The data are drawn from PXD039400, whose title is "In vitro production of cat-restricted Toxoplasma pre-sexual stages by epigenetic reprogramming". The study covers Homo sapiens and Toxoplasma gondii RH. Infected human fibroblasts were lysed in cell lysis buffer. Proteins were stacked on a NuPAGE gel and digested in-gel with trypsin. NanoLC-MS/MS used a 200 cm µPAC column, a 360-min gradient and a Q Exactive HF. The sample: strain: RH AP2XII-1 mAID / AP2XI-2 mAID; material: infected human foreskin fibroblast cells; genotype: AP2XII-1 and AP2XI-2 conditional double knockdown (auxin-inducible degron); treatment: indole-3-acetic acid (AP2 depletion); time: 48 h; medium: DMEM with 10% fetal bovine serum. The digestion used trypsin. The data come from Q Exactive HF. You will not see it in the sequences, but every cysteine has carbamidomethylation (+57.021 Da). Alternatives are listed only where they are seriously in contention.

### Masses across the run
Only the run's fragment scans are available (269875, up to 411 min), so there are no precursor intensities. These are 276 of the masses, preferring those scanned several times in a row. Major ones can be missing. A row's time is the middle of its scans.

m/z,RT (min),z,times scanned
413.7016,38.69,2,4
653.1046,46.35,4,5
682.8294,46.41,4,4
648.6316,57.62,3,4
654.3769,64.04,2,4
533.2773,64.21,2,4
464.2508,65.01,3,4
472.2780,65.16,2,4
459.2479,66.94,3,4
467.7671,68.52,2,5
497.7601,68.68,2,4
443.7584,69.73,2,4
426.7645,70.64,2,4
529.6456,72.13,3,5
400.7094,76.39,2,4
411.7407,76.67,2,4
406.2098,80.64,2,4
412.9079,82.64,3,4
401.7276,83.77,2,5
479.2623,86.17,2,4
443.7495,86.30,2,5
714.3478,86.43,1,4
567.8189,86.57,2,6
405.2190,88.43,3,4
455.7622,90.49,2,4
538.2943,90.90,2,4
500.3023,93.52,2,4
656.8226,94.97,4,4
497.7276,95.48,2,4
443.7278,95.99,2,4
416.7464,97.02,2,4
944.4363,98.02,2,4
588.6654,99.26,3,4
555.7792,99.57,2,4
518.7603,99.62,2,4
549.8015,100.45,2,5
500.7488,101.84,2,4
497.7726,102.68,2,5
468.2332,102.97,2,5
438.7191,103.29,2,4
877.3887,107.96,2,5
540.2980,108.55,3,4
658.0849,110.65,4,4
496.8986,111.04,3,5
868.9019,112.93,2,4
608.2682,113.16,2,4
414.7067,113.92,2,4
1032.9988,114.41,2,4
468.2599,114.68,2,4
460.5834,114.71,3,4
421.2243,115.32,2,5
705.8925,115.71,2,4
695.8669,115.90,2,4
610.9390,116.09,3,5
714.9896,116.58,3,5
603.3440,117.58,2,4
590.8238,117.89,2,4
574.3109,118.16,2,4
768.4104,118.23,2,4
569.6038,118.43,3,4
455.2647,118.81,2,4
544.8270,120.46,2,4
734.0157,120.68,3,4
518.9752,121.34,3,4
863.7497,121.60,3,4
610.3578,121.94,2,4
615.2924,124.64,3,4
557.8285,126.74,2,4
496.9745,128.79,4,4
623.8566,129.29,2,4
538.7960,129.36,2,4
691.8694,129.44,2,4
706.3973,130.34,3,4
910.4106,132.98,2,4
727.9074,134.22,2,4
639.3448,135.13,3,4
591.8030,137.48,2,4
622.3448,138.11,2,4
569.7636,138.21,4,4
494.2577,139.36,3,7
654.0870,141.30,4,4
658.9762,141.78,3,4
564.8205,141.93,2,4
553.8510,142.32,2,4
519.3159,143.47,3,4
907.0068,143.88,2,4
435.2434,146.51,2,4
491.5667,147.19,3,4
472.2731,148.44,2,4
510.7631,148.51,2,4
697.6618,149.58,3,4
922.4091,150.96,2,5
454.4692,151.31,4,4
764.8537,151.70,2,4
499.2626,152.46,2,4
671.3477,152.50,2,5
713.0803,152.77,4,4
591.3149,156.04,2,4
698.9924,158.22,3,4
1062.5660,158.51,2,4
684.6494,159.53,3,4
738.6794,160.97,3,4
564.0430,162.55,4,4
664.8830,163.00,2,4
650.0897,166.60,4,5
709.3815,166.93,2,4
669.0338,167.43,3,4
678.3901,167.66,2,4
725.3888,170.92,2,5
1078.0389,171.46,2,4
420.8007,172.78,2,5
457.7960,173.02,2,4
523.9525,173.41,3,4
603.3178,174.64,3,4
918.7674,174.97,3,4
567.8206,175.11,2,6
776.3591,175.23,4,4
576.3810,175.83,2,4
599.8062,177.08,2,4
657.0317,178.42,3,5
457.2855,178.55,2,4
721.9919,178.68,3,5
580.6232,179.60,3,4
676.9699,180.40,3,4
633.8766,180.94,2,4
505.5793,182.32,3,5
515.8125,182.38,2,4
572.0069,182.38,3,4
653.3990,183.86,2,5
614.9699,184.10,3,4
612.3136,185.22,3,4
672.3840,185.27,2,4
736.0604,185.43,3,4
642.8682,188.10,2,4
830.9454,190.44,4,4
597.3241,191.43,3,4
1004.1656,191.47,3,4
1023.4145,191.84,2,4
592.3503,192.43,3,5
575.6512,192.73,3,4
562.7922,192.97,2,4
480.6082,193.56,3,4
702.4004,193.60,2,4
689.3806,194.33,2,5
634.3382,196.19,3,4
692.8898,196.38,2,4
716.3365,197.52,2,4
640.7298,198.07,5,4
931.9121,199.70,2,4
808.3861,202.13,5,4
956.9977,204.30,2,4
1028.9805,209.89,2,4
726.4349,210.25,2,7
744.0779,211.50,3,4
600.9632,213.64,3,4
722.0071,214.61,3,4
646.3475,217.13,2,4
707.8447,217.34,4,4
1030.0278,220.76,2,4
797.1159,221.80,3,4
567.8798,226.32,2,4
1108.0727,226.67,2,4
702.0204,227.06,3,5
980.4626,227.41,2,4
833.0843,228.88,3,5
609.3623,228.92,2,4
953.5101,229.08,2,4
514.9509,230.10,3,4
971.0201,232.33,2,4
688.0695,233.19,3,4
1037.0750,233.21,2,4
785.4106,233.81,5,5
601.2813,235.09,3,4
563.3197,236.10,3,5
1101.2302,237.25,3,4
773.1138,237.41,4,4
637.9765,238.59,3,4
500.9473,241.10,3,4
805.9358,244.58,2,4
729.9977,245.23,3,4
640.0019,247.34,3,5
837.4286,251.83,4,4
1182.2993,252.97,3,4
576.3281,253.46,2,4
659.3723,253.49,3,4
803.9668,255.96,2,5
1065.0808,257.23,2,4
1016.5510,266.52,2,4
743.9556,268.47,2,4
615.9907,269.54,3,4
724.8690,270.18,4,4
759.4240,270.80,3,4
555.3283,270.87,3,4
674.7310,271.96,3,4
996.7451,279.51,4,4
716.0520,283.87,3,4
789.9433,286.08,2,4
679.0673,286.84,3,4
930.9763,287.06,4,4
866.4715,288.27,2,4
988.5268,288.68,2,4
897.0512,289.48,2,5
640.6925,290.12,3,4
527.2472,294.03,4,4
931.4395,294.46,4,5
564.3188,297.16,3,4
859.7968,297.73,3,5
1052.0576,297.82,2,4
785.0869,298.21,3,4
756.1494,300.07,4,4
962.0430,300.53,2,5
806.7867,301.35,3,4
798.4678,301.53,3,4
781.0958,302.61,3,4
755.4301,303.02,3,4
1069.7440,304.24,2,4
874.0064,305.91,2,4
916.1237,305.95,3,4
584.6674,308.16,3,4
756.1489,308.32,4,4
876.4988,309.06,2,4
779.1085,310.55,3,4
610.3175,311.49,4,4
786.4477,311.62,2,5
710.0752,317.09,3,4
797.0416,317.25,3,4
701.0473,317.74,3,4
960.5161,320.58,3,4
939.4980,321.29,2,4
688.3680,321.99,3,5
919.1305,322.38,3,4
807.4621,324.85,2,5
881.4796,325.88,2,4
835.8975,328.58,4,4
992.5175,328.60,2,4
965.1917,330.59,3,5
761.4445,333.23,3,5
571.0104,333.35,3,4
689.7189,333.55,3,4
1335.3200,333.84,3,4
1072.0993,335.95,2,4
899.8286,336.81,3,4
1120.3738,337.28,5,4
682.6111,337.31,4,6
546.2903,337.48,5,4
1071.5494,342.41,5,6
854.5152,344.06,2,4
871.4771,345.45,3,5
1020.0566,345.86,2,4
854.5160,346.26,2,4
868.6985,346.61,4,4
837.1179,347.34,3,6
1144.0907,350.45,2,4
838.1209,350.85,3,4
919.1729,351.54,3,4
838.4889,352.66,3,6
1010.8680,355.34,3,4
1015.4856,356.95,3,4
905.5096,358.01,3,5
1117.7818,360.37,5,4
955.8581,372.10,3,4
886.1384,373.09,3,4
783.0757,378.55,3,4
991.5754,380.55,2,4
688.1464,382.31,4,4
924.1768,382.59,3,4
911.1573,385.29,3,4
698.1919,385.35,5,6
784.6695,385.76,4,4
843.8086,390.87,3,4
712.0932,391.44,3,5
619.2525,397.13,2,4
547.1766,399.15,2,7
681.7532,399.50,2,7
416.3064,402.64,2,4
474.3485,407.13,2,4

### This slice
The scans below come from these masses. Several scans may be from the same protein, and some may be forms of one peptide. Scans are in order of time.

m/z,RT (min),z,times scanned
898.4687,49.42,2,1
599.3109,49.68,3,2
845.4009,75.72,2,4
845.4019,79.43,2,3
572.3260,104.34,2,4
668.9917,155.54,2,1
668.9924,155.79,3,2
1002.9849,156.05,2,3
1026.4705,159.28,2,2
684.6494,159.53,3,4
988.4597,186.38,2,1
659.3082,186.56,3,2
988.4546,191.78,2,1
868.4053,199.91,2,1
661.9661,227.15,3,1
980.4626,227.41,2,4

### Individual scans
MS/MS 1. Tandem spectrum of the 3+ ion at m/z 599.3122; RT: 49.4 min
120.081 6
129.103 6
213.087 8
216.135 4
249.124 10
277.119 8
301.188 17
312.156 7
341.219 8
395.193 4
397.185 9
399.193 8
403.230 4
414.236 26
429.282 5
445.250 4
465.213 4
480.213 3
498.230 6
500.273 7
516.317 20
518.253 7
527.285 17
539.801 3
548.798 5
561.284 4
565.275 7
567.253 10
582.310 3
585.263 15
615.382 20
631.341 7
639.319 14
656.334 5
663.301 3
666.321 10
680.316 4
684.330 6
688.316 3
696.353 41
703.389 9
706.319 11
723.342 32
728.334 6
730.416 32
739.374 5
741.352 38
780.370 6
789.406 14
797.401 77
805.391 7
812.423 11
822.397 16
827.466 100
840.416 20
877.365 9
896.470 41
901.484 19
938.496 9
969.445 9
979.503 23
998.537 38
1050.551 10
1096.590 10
ID: TPGNQSVGVEPDVSKPGK (prob. 0.99)
From: SAG-related sequence protein SRS48Q (TGRH88_038580, A0A7J6JXL1, Toxoplasma gondii)
Identified fragments:
ion	m/z
y1-18	129.10
internal PD	213.09
internal SK	216.14
y3	301.19
internal PDV	312.16
internal PGNQ	397.19
y8^2	414.24
y4	429.28
b5-18	480.21
b5	498.23
y5	516.32
internal PDVSK	527.29
b6-18	567.25
b6	585.26
y6	615.38
a7	656.33
b7-18	666.32
b7	684.33
b8-18	723.34
y7	730.42
b15-18^2	739.37
b8	741.35
a9	812.42
y8	827.47
b9	840.42
y9-18	938.50

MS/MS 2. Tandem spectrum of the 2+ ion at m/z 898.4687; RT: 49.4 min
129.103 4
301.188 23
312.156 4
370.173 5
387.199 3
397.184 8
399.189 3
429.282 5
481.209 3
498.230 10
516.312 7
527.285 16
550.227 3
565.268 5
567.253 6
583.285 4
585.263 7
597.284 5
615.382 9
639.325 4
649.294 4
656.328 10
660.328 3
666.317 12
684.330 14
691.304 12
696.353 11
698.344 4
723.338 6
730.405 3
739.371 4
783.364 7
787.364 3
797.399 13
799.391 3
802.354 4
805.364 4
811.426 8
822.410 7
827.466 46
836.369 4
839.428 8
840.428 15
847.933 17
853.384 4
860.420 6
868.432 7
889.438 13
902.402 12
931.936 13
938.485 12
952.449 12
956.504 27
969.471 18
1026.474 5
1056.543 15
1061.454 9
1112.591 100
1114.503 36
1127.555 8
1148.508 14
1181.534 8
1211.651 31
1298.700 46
The same neutral mass as scan 1, at another charge and at about the same time. Recurring here: scan 1's b7, b9, y3, y4, y5, y6, y7 and y8.
ID: TPGNQSVGVEPDVSKPGK (prob. 0.99)
From: SAG-related sequence protein SRS48Q (TGRH88_038580, A0A7J6JXL1, Toxoplasma gondii)
Identified fragments:
ion	m/z
y1-18	129.10
y3	301.19
internal PDV	312.16
b4	370.17
internal PGNQ	397.18
internal PDVS	399.19
y4	429.28
b5-17	481.21
b5	498.23
y5	516.31
internal PDVSK	527.29
b6-18	567.25
internal PGNQSV	583.29
b6	585.26
y6	615.38
b7-18	666.32
b7	684.33
b8-18	723.34
y7	730.41
b15-18^2	739.37
b9-18	822.41
y8	827.47
y17-17^2	839.43
b9	840.43
y17^2	847.93
y9-18	938.49
b10-17	952.45
y9	956.50
b10	969.47
y11	1112.59
b12	1181.53
y12	1211.65
y13	1298.70

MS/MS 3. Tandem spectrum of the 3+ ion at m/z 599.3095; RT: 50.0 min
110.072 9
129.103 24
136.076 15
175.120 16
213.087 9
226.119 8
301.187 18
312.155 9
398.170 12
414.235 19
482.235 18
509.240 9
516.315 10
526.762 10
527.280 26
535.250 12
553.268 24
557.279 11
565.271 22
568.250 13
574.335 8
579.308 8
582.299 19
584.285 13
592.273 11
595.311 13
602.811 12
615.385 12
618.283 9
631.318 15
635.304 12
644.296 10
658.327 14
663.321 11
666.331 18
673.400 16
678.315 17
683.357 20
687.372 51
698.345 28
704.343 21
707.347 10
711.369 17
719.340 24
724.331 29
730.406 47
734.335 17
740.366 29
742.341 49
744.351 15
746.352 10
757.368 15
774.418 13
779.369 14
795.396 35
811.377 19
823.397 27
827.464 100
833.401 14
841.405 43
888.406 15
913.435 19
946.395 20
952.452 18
The same precursor as scan 1. Recurring here: that scan's y3, y5, y6, y7, y8 and y8^2.
ID: TPGNQSVGVEPDVSKPGK (prob. 0.90)
From: SAG-related sequence protein SRS48Q (TGRH88_038580, A0A7J6JXL1, Toxoplasma gondii)
Identified fragments:
ion	m/z
y1-18	129.10
y3	301.19
internal PDV	312.16
y8^2	414.24
y5	516.32
internal PDVSK	527.28
y6	615.39
b8-17	724.33
y7	730.41
b9-17	823.40
y8	827.46

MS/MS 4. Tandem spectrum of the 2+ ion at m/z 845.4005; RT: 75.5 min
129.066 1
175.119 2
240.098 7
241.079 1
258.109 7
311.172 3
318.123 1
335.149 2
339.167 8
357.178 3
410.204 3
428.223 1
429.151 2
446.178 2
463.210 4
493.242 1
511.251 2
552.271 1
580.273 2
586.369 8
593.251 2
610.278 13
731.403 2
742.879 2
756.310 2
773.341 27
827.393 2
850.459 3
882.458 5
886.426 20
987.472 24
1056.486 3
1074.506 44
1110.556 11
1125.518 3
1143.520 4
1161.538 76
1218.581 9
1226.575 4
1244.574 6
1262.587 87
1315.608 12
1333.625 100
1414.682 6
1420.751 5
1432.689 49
ID: EQVATSSTLYFQCR (prob. 0.99)
From: SAG-related sequence protein SRS48Q (TGRH88_038580, A0A7J6JXL1, Toxoplasma gondii)
Identified fragments:
ion	m/z
y1	175.12
b2-18	240.10
b2-17	241.08
b2	258.11
y2-17	318.12
y2	335.15
b3-18	339.17
b3	357.18
b4-18	410.20
y3-17	446.18
y3	463.21
b5-18	511.25
y4-17	593.25
y4	610.28
y5-17	756.31
y5	773.34
y6	886.43
y7	987.47
y8-18	1056.49
y8	1074.51
y9-18	1143.52
y9	1161.54
y10-18	1244.57
y10	1262.59
y11-18	1315.61
y11	1333.63
y12-18	1414.68
y12	1432.69

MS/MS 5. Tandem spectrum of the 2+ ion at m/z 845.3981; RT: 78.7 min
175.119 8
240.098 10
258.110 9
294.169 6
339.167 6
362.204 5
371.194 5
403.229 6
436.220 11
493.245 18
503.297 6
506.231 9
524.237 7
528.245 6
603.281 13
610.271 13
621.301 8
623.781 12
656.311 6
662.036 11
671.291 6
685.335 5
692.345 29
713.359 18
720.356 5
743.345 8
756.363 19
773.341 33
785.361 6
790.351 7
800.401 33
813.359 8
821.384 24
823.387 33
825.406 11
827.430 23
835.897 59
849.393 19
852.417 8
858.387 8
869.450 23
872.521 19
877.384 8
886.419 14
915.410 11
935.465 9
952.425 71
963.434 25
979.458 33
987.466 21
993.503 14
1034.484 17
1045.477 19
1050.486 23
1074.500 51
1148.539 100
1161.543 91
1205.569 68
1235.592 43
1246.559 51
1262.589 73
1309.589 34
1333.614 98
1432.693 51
The same precursor as scan 4, but 3 min later. The peaks in common include scan 4's y5, y6, y7, y8, y9, y10, y11 and y12.
ID: EQVATSSTLYFQCR (prob. 0.99)
From: SAG-related sequence protein SRS48Q (TGRH88_038580, A0A7J6JXL1, Toxoplasma gondii)
Identified fragments:
ion	m/z
y1	175.12
b2-18	240.10
b2	258.11
b3-18	339.17
y4	610.27
y5	773.34
y6	886.42
y7	987.47
y8	1074.50
y9	1161.54
y10	1262.59
y11	1333.61
y12	1432.69

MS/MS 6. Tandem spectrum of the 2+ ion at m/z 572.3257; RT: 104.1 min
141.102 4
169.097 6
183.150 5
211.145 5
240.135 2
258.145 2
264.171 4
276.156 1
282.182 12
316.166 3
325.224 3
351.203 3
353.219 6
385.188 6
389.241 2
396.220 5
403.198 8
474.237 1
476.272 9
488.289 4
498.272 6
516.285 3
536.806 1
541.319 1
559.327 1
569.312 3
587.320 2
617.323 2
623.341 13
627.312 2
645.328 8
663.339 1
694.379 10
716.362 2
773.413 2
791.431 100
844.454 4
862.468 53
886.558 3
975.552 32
ID: APLAPAFSIEK (prob. 0.99)
From: SAG-related sequence protein SRS48Q (TGRH88_038580, A0A7J6JXL1, Toxoplasma gondii)
Identified fragments:
ion	m/z
a2	141.10
b2	169.10
internal PL-28	183.15
internal PL	211.15
internal APA	240.14
y2-18	258.15
b3-18	264.17
y2	276.16
b3	282.18
internal PAF	316.17
a4	325.22
b4	353.22
y3	389.24
y7^2	396.22
internal PAFS	403.20
y4	476.27
internal PAFSI	516.29
y10^2	536.81
y5	623.34
internal PAFSIE	645.33
y6	694.38
y7-18	773.41
y7	791.43
y8-18	844.45
y8	862.47
y9	975.55

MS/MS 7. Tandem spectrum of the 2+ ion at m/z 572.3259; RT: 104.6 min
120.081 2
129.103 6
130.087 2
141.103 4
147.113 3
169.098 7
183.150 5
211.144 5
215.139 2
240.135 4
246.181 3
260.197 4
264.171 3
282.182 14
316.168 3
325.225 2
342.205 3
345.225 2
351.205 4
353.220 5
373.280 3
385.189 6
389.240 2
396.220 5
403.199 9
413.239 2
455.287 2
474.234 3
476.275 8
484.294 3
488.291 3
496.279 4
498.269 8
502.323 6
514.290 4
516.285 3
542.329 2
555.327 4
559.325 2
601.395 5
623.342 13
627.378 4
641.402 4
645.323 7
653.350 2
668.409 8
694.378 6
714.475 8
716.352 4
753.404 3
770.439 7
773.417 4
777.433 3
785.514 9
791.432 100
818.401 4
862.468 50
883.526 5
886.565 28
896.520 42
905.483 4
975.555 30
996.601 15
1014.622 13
Same precursor as scan 6. Recurring here: that scan's y3, y4, y5, y6, y7, y7^2, y8 and y9.
ID: APLAPAFSIEK (prob. 0.99)
From: SAG-related sequence protein SRS48Q (TGRH88_038580, A0A7J6JXL1, Toxoplasma gondii)
Identified fragments:
ion	m/z
immonium F	120.08
y1-18	129.10
y1-17	130.09
a2	141.10
y1	147.11
b2	169.10
internal PL-28	183.15
internal PL	211.14
internal APA	240.14
b3-18	264.17
b3	282.18
internal PAF	316.17
a4	325.23
b4	353.22
y3	389.24
y7^2	396.22
internal PAFS	403.20
y4	476.28
internal PAFSI	516.29
y5	623.34
internal PAFSIE	645.32
y6	694.38
y7-18	773.42
y7	791.43
y8	862.47
y9	975.56

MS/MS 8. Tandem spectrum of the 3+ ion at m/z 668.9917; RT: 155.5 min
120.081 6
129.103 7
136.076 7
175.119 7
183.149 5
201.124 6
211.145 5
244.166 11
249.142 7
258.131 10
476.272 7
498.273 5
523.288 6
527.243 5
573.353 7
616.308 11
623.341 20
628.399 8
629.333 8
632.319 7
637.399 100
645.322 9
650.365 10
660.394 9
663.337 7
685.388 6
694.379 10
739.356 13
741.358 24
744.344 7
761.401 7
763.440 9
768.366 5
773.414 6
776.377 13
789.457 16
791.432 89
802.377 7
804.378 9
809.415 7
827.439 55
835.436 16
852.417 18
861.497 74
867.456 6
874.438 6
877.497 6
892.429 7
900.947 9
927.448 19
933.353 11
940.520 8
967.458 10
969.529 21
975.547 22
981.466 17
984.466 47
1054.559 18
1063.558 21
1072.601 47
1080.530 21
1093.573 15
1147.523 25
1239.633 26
Compared with scan 7, this peptide measures about 861.32 Da heavier. Recurring here: scan 7's y4, y5, y6, y7 and y9.
ID: DSLCEQEAPLAPAFSIEK (prob. 0.90)
From: SAG-related sequence protein SRS48Q (TGRH88_038580, A0A7J6JXL1, Toxoplasma gondii)
Identified fragments:
ion	m/z
immonium F	120.08
y1-18	129.10
y4	476.27
y5	623.34
internal PAFSIE	645.32
y6	694.38
y7-18	773.41
y7	791.43
b8	933.35
y9	975.55
y10	1072.60

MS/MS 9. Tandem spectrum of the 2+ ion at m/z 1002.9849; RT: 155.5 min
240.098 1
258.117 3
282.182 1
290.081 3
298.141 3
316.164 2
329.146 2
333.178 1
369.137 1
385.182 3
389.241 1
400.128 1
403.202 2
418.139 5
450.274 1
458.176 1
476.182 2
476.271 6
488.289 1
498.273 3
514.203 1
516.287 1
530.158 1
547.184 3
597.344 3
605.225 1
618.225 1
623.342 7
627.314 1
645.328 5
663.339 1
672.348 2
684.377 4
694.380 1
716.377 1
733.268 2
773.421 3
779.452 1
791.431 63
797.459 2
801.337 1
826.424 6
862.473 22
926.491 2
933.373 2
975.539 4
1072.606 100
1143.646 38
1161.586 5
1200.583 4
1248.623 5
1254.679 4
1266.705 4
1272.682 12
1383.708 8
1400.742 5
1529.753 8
Same neutral mass as scan 8, in a different charge state and at about the same time. Shared peaks include scan 8's b8, y4, y5, y6, y7, y9 and y10.
ID: DSLCEQEAPLAPAFSIEK (prob. 0.99)
From: SAG-related sequence protein SRS48Q (TGRH88_038580, A0A7J6JXL1, Toxoplasma gondii)
Identified fragments:
ion	m/z
internal APL	282.18
internal CE	290.08
b3-18	298.14
internal PAF	316.16
internal QEA	329.15
y3	389.24
internal CEQ-18	400.13
internal PAFS	403.20
internal CEQ	418.14
internal PLAPA	450.27
b4-18	458.18
b4	476.18
y4	476.27
y9^2	488.29
internal CEQE	547.18
internal PLAPAF	597.34
b5	605.23
y5	623.34
internal PAFSIE	645.33
y6	694.38
y7-18	773.42
y7	791.43
y8	862.47
b8	933.37
y9	975.54
y10	1072.61
y11	1143.65
y12-18	1254.68
y12	1272.68
y13-17	1383.71
y13	1400.74

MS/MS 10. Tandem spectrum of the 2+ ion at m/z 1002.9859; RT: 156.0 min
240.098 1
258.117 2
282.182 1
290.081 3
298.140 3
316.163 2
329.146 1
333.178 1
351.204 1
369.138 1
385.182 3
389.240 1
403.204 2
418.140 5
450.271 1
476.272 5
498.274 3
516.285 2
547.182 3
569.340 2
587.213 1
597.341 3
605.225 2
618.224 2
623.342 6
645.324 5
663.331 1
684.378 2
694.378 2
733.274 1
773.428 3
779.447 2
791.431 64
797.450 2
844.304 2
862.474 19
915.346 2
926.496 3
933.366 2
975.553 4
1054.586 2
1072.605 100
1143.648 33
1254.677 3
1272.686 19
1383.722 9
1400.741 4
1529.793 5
Same precursor as scan 9. The peaks in common include scan 9's y6, y7, y8, y9, y10, y11, y12 and y13.
ID: DSLCEQEAPLAPAFSIEK (prob. 0.99)
From: SAG-related sequence protein SRS48Q (TGRH88_038580, A0A7J6JXL1, Toxoplasma gondii)
Identified fragments:
ion	m/z
internal APL	282.18
internal CE	290.08
b3-18	298.14
internal PAF	316.16
internal QEA	329.15
y3	389.24
internal CEQ	418.14
internal PLAPA	450.27
y4	476.27
internal PAFSI	516.29
internal CEQE	547.18
b5-18	587.21
internal PLAPAF	597.34
b5	605.23
y5	623.34
internal PAFSIE	645.32
y6	694.38
y7-18	773.43
y7	791.43
y8	862.47
b8-18	915.35
b8	933.37
y9	975.55
y10-18	1054.59
y10	1072.61
y11	1143.65
y12-18	1254.68
y12	1272.69
y13-17	1383.72
y13	1400.74
y14	1529.79

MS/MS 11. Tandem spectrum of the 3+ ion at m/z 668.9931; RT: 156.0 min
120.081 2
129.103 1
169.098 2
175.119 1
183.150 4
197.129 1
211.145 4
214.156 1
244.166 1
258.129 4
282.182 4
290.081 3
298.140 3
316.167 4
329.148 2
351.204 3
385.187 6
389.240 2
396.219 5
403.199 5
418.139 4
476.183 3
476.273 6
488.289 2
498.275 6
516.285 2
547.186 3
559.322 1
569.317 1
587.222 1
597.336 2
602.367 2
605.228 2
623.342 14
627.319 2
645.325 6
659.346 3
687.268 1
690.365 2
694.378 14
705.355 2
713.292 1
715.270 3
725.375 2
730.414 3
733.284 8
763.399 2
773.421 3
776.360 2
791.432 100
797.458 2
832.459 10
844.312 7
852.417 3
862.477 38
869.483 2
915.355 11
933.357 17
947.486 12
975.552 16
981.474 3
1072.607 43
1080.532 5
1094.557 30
Same neutral mass as scan 10, in a different charge state and at about the same time. Shared peaks include scan 10's y3, y4, y5, y6, y7, y8, y9 and y10.
ID: DSLCEQEAPLAPAFSIEK (prob. 0.99)
From: SAG-related sequence protein SRS48Q (TGRH88_038580, A0A7J6JXL1, Toxoplasma gondii)
Identified fragments:
ion	m/z
immonium F	120.08
y1-18	129.10
internal AP	169.10
internal PL-28	183.15
internal PL	211.15
internal APL	282.18
internal CE	290.08
b3-18	298.14
internal PAF	316.17
internal QEA	329.15
y3	389.24
y7^2	396.22
internal PAFS	403.20
internal CEQ	418.14
b4	476.18
y4	476.27
internal PAFSI	516.29
internal CEQE	547.19
b5	605.23
y5	623.34
internal PAFSIE	645.33
y6	694.38
b6-18	715.27
b6	733.28
y7-18	773.42
y7	791.43
b7-18	844.31
y8	862.48
b8-18	915.36
b8	933.36
y9	975.55
y10	1072.61

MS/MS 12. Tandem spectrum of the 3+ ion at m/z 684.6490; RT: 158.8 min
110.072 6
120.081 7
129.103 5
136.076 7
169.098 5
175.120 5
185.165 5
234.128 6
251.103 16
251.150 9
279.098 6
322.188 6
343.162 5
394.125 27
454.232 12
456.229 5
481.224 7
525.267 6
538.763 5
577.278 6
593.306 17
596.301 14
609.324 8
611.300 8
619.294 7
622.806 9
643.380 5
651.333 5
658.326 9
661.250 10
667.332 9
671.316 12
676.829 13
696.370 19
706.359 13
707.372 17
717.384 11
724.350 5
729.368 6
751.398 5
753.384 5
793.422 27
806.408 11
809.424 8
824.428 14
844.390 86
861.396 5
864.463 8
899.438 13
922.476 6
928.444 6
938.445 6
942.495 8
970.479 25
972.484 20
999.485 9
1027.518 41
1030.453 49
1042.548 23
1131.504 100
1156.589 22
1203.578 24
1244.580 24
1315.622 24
ID: DYDVFPAITGEPHQFCR (prob. 0.98)
From: SAG-related sequence protein SRS48Q (TGRH88_038580, A0A7J6JXL1, Toxoplasma gondii)
Identified fragments:
ion	m/z
immonium H	110.07
immonium F	120.08
immonium Y	136.08
internal PA	169.10
y1	175.12
a2	251.10
b2	279.10
b3	394.13
y6	844.39
y8	1030.45
y9	1131.50
y10	1244.58
y11	1315.62

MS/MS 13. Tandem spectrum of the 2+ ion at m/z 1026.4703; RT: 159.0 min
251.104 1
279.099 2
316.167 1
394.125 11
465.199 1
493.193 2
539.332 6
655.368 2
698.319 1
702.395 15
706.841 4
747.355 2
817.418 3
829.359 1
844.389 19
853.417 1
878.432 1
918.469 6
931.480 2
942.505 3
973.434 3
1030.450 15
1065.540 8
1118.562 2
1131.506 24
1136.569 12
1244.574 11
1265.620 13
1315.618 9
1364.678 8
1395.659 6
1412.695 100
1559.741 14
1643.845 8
Same neutral mass as scan 12, at another charge and at about the same time. Shared peaks include scan 12's b2, b3, y6, y8, y9, y10 and y11.
ID: DYDVFPAITGEPHQFCR (prob. 0.99)
From: SAG-related sequence protein SRS48Q (TGRH88_038580, A0A7J6JXL1, Toxoplasma gondii)
Identified fragments:
ion	m/z
a2	251.10
b2	279.10
internal FPA	316.17
b3	394.13
y3-17	465.20
b4	493.19
y12-17^2	698.32
y12^2	706.84
y6	844.39
y15-18^2	878.43
y7	973.43
y8	1030.45
y9	1131.51
y10	1244.57
y11	1315.62
y12-17	1395.66
y12	1412.70
y13	1559.74

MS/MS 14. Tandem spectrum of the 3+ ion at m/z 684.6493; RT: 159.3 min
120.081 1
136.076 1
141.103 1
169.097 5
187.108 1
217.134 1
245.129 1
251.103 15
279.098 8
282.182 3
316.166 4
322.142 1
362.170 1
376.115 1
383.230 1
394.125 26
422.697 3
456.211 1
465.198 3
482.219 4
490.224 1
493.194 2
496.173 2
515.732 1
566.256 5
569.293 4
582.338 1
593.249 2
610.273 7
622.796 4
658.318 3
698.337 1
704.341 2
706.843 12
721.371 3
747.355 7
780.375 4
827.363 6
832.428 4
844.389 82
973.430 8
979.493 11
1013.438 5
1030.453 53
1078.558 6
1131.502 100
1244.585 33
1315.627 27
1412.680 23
Same neutral mass as scan 13, in a different charge state and at about the same time. The peaks in common include that scan's y6, y7, y8, y9, y10, y11, y12 and y12^2.
ID: DYDVFPAITGEPHQFCR (prob. 0.99)
From: SAG-related sequence protein SRS48Q (TGRH88_038580, A0A7J6JXL1, Toxoplasma gondii)
Identified fragments:
ion	m/z
immonium F	120.08
immonium Y	136.08
internal PA-28	141.10
internal PA	169.10
internal FP-28	217.13
internal FP	245.13
a2	251.10
b2	279.10
internal PAI	282.18
internal FPA	316.17
internal DVF	362.17
b3-18	376.12
internal PAIT	383.23
b3	394.13
y6^2	422.70
y3-17	465.20
y3	482.22
b4	493.19
y8^2	515.73
y9^2	566.26
internal PAITGE	569.29
y4-17	593.25
y4	610.27
y10^2	622.80
y11^2	658.32
y12-17^2	698.34
y12^2	706.84
y13^2	780.38
y6-17	827.36
y6	844.39
y7	973.43
y8-17	1013.44
y8	1030.45
y9	1131.50
y10	1244.59
y11	1315.63
y12	1412.68

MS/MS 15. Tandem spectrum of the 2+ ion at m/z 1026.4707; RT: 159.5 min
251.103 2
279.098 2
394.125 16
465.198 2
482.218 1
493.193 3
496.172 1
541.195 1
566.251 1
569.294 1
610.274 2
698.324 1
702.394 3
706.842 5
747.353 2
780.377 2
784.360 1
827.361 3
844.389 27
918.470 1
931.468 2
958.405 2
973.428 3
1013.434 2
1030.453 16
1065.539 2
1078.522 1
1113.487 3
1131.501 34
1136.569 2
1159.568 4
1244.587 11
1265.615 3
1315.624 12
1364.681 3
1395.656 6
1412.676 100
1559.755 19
The same neutral mass as scan 14, in a different charge state and at about the same time. The peaks in common include that scan's y8, y9, y9^2, y10, y11, y12, y12^2 and y13^2.
ID: DYDVFPAITGEPHQFCR (prob. 0.99)
From: SAG-related sequence protein SRS48Q (TGRH88_038580, A0A7J6JXL1, Toxoplasma gondii)
Identified fragments:
ion	m/z
a2	251.10
b2	279.10
b3	394.13
a4	465.20
y3	482.22
b4	493.19
y9^2	566.25
internal PAITGE	569.29
y4	610.27
y12-17^2	698.32
y12^2	706.84
y13^2	780.38
y6-17	827.36
y6	844.39
y7	973.43
y8-17	1013.43
y8	1030.45
y9-18	1113.49
y9	1131.50
y10	1244.59
y11	1315.62
y12-17	1395.66
y12	1412.68
y13	1559.76

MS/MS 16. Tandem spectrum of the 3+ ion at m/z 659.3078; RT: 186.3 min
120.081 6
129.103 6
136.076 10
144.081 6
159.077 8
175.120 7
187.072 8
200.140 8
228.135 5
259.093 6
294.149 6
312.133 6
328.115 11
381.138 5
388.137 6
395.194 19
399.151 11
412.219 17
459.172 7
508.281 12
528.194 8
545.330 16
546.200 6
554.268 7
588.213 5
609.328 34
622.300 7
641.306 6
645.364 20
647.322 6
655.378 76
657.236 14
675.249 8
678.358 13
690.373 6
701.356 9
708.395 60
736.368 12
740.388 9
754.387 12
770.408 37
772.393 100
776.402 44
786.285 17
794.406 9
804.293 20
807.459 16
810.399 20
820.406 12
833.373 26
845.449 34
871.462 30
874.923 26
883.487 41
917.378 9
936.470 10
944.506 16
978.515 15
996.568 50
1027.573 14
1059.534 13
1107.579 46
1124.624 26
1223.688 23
ID: ESEAEEELSTVYTLTM(ox)K (prob. 0.99)
From: SAG-related sequence protein SRS48Q (TGRH88_038580, A0A7J6JXL1, Toxoplasma gondii)
Identified fragments:
ion	m/z
y1-18	129.10
immonium Y	136.08
y2	294.15
b3-18	328.12
internal EEE	388.14
y3	395.19
b4-18	399.15
internal EAEE	459.17
y4	508.28
b5-18	528.19
y5-64	545.33
b5	546.20
y5	609.33
b6-18	657.24
b6	675.25
y6-64	708.40
y6-18	754.39
y6	772.39
b7-18	786.29
b7	804.29
y7-64	807.46
y7	871.46
b8	917.38
y9	1059.53

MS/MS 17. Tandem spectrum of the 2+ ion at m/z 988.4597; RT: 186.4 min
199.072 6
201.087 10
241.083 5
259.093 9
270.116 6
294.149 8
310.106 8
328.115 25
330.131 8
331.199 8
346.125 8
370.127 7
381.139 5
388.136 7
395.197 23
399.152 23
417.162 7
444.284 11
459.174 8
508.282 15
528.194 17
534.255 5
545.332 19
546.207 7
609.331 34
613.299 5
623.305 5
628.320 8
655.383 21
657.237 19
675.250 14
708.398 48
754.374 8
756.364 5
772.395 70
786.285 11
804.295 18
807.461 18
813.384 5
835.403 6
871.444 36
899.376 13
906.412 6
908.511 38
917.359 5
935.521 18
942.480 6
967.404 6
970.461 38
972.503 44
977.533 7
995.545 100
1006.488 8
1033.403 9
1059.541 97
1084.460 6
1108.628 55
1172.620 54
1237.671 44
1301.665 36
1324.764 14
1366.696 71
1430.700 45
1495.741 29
Same neutral mass as scan 16, in a different charge state and at about the same time. Shared peaks include scan 16's b8, y2, y3, y4, y5, y6, y7 and y9.
ID: ESEAEEELSTVYTLTM(ox)K (prob. 0.99)
From: SAG-related sequence protein SRS48Q (TGRH88_038580, A0A7J6JXL1, Toxoplasma gondii)
Identified fragments:
ion	m/z
b2-18	199.07
internal EA	201.09
internal EE-18	241.08
internal EE	259.09
y2	294.15
b3-18	328.12
internal EAE	330.13
y3-64	331.20
b3	346.13
internal EEE-18	370.13
internal EEE	388.14
y3	395.20
b4-18	399.15
b4	417.16
y4-64	444.28
internal EAEE	459.17
y4	508.28
b5-18	528.19
y5-64	545.33
b5	546.21
y5	609.33
b6-18	657.24
b6	675.25
y6-64	708.40
y6-18	754.37
y6	772.40
b7-18	786.29
b7	804.30
y7-64	807.46
y7	871.44
b8-18	899.38
y8-64	908.51
b8	917.36
y8	972.50
y9-64	995.55
y9	1059.54
y10-64	1108.63
y10	1172.62
y11-64	1237.67
y11	1301.67
y12	1430.70

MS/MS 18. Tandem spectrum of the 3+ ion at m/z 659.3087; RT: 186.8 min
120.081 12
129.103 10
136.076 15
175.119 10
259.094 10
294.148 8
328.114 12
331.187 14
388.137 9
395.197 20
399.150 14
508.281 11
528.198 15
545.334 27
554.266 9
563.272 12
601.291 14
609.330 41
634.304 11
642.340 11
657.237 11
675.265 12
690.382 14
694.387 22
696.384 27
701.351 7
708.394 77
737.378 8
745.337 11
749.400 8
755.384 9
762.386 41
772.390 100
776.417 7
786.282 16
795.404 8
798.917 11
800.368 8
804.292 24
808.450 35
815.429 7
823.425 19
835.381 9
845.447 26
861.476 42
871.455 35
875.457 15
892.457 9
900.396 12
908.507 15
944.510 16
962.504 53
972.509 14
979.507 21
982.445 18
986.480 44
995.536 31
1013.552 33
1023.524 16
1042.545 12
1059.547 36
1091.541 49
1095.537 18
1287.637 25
Same neutral mass as scan 17, at another charge and at about the same time. Shared peaks include scan 17's y2, y3, y4, y5, y6, y7, y8 and y9.
ID: ESEAEEELSTVYTLTM(ox)K (prob. 0.99)
From: SAG-related sequence protein SRS48Q (TGRH88_038580, A0A7J6JXL1, Toxoplasma gondii)
Identified fragments:
ion	m/z
y1-18	129.10
immonium Y	136.08
y2	294.15
b3-18	328.11
internal EEE	388.14
y3	395.20
b4-18	399.15
y4	508.28
b5-18	528.20
y5-64	545.33
y5	609.33
y11-18^2	642.34
b6-18	657.24
y6-64	708.39
y6	772.39
b7-18	786.28
b7	804.29
y7	871.46
y8-64	908.51
y8	972.51
y9-64	995.54
y9	1059.55

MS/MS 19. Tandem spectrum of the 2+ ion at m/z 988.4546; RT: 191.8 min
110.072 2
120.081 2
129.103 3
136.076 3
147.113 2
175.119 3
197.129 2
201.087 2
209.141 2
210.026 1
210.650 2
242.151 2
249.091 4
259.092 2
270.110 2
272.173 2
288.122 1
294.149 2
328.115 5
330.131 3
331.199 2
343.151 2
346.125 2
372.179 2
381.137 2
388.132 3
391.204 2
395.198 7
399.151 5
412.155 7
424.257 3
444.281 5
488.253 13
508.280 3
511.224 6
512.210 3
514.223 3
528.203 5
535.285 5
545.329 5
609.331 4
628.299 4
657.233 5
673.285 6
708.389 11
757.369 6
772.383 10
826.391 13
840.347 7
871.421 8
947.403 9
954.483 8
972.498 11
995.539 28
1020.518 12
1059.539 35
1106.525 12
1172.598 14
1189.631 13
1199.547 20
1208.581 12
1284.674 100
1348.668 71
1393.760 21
Same neutral mass as scan 16, at another charge, but 5 min later. Recurring here: scan 16's y2, y3, y4, y5, y6 and y9.
ID: ESEAEEELSTVYTLTM(ox)K (prob. 0.99)
From: SAG-related sequence protein SRS48Q (TGRH88_038580, A0A7J6JXL1, Toxoplasma gondii)
Identified fragments:
ion	m/z
y1-18	129.10
immonium Y	136.08
y1	147.11
internal SEA-18	270.11
internal SEA	288.12
y2	294.15
b3-18	328.12
internal EAE	330.13
y3-64	331.20
b3	346.13
internal EEL	372.18
internal EEE	388.13
y3	395.20
b4-18	399.15
y4-64	444.28
y4	508.28
y5-64	545.33
y5	609.33
b6-18	657.23
y6-64	708.39
y6	772.38
y15-18^2	871.42
y8-18	954.48
y8	972.50
y9-64	995.54
y9	1059.54

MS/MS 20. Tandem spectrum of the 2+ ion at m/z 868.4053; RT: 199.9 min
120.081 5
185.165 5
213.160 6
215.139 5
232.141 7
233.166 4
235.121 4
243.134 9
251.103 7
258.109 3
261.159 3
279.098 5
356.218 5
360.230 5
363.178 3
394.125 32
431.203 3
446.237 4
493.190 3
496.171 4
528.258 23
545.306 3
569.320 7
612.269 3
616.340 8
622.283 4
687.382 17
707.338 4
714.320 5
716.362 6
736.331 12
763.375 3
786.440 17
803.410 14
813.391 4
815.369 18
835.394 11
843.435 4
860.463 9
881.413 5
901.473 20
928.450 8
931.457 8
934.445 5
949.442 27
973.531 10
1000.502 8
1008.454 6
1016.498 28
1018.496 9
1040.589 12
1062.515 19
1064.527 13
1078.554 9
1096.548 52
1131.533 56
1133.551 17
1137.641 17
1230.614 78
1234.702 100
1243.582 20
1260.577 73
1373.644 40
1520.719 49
Compared with scan 12, this peptide measures about 316.13 Da lighter. Recurring here: scan 12's b2 and b3. Shifted by that mass: scan 12's y6 to 528.26 (y4 here), y8 to 714.32 (y6 here), y9 to 815.37 (y7 here), y10 to 928.45 (y8 here).
ID: DYDVFPAITGEPHQF (prob. 0.99)
From: SAG-related sequence protein SRS48Q (TGRH88_038580, A0A7J6JXL1, Toxoplasma gondii)
Identified fragments:
ion	m/z
immonium F	120.08
a2	251.10
b2	279.10
b3	394.13
y3	431.20
b4	493.19
y4	528.26
y6	714.32
y7	815.37
y8	928.45
y10	1096.55

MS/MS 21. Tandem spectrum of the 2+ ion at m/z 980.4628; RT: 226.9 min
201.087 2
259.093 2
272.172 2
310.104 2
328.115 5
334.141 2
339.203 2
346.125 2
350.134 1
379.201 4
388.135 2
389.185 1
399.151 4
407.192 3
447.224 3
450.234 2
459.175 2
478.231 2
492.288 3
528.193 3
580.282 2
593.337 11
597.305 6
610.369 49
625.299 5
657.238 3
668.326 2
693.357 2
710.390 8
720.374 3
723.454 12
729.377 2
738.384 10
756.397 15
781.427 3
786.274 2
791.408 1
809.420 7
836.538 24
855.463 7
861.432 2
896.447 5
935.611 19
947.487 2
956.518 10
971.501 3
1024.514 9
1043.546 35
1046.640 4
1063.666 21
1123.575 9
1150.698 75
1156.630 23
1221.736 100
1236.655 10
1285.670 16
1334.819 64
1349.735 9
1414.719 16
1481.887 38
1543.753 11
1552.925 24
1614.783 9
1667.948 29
Relative to scan 19, this peptide measures about 15.98 Da lighter. Shared peaks include that scan's b3. Moved by the same mass: scan 19's y4 to 492.29, y5 to 593.34, y6 to 756.40, y8 to 956.52, y9 to 1043.55.
ID: ESEAEEELSTVYTLTMK (prob. 0.99)
From: SAG-related sequence protein SRS48Q (TGRH88_038580, A0A7J6JXL1, Toxoplasma gondii)
Identified fragments:
ion	m/z
b3-18	328.12
b3	346.13
y3	379.20
internal EEE	388.14
b4-18	399.15
internal TLTM	447.22
internal EAEE	459.18
y4	492.29
b5-18	528.19
y5	593.34
b6-18	657.24
y6-18	738.38
y6	756.40
b7-18	786.27
y7	855.46
y8	956.52
y9	1043.55
y10	1156.63
y11	1285.67
y12	1414.72
y13	1543.75
y14	1614.78
Further peaks fit a co-eluting peptide: KYDAFLASQVLIPQIPR/2 at m/z 980.06, with y2 272.17, b3 407.19, b4 478.23, y5 610.37, b5 625.30, y6 723.45, b7 809.42, y7 836.54, b8 896.45, y8 935.61, b9 1024.51, y9 1063.67, b10 1123.58, y10 1150.70, y11 1221.74, y12 1334.82, y13 1481.89, y14 1552.93, y15 1667.95

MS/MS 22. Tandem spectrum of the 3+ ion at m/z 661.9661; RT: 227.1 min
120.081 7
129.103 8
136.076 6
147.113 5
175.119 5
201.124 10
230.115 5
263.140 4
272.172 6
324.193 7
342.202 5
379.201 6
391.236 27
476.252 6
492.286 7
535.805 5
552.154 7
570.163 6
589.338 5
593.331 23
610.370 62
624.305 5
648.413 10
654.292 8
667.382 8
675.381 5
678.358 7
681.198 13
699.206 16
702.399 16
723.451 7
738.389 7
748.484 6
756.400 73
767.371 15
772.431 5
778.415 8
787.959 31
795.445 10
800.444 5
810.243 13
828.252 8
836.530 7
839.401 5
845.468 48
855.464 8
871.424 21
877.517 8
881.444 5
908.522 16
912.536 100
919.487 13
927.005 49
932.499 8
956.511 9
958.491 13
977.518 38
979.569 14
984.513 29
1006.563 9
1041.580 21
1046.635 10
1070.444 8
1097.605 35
Compared with scan 21, this peptide measures about 23.97 Da heavier. Recurring here: that scan's y3, y4, y5, y6, y7 and y8.
ID: ESEAEEELSTVYTLTMK + an aluminium ion in place of three protons (+23.958 Da) (site open) (prob. 0.90)
From: SAG-related sequence protein SRS48Q (TGRH88_038580, A0A7J6JXL1, Toxoplasma gondii)
Identified fragments:
ion	m/z
y1-18	129.10
immonium Y	136.08
y1	147.11
y3	379.20
y4	492.29
b5-18	552.15
b5	570.16
y5	593.33
b6-18	681.20
b6	699.21
y6-18	738.39
y6	756.40
b7-18	810.24
b7	828.25
y7	855.46
y8	956.51

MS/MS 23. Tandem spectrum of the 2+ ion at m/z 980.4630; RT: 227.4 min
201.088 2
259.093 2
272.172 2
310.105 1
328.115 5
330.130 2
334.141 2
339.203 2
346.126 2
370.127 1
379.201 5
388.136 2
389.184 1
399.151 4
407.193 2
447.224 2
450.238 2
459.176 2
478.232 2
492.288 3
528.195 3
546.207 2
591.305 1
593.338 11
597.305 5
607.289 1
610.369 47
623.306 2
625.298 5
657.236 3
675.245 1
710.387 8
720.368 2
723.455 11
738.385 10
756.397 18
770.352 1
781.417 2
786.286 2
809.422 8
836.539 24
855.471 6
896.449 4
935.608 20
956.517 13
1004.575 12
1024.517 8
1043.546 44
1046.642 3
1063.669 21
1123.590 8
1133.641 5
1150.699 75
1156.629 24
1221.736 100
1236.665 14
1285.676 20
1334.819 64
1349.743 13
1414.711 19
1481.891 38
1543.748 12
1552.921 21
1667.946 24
Same precursor as scan 21. Shared peaks include that scan's y6, y7, y8, y9, y10, y11, y12 and y13.
ID: ESEAEEELSTVYTLTMK (prob. 0.98)
From: SAG-related sequence protein SRS48Q (TGRH88_038580, A0A7J6JXL1, Toxoplasma gondii)
Identified fragments:
ion	m/z
b3-18	328.12
internal EAE	330.13
b3	346.13
internal EEE-18	370.13
y3	379.20
internal EEE	388.14
b4-18	399.15
internal EAEE	459.18
y4	492.29
b5-18	528.20
b5	546.21
y5	593.34
b6-18	657.24
b6	675.25
y6-18	738.39
y6	756.40
b7-18	786.29
y7	855.47
y8	956.52
y9	1043.55
y10	1156.63
y11	1285.68
y12	1414.71
y13	1543.75

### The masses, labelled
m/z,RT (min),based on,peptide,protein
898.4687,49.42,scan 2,TPGNQSVGVEPDVSKPGK,SAG-related sequence protein SRS48Q (A0A7J6JXL1)
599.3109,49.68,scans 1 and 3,TPGNQSVGVEPDVSKPGK,SAG-related sequence protein SRS48Q (A0A7J6JXL1)
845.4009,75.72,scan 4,EQVATSSTLYFQCR,SAG-related sequence protein SRS48Q (A0A7J6JXL1)
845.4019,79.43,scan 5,EQVATSSTLYFQCR,SAG-related sequence protein SRS48Q (A0A7J6JXL1)
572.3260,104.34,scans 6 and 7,APLAPAFSIEK,SAG-related sequence protein SRS48Q (A0A7J6JXL1)
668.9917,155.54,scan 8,DSLCEQEAPLAPAFSIEK,SAG-related sequence protein SRS48Q (A0A7J6JXL1)
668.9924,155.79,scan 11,DSLCEQEAPLAPAFSIEK,SAG-related sequence protein SRS48Q (A0A7J6JXL1)
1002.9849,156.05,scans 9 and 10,DSLCEQEAPLAPAFSIEK,SAG-related sequence protein SRS48Q (A0A7J6JXL1)
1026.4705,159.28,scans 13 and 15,DYDVFPAITGEPHQFCR,SAG-related sequence protein SRS48Q (A0A7J6JXL1)
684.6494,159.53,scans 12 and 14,DYDVFPAITGEPHQFCR,SAG-related sequence protein SRS48Q (A0A7J6JXL1)
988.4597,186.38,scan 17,ESEAEEELSTVYTLTM(ox)K,SAG-related sequence protein SRS48Q (A0A7J6JXL1)
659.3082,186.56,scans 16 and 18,ESEAEEELSTVYTLTM(ox)K,SAG-related sequence protein SRS48Q (A0A7J6JXL1)
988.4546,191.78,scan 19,ESEAEEELSTVYTLTM(ox)K,SAG-related sequence protein SRS48Q (A0A7J6JXL1)
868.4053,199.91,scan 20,DYDVFPAITGEPHQF,SAG-related sequence protein SRS48Q (A0A7J6JXL1)
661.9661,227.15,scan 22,ESEAEEELSTVYTLTMK with an aluminium ion in place of three protons (+23.958 Da) (unlocalised),SAG-related sequence protein SRS48Q (A0A7J6JXL1)
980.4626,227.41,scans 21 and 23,ESEAEEELSTVYTLTMK,SAG-related sequence protein SRS48Q (A0A7J6JXL1)

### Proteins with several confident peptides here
- Scans 1, 2, 3, 4, 5, 6, 7, 8, 9, 10, 11, 12, 13, 14, 15, 16, 17, 18, 19, 20, 21, 22 and 23: 7 peptides of SAG-related sequence protein SRS48Q (TGRH88_038580, A0A7J6JXL1, Toxoplasma gondii). These scans cover residues 74-108, 123-153 and 156-173 of its 365 residues.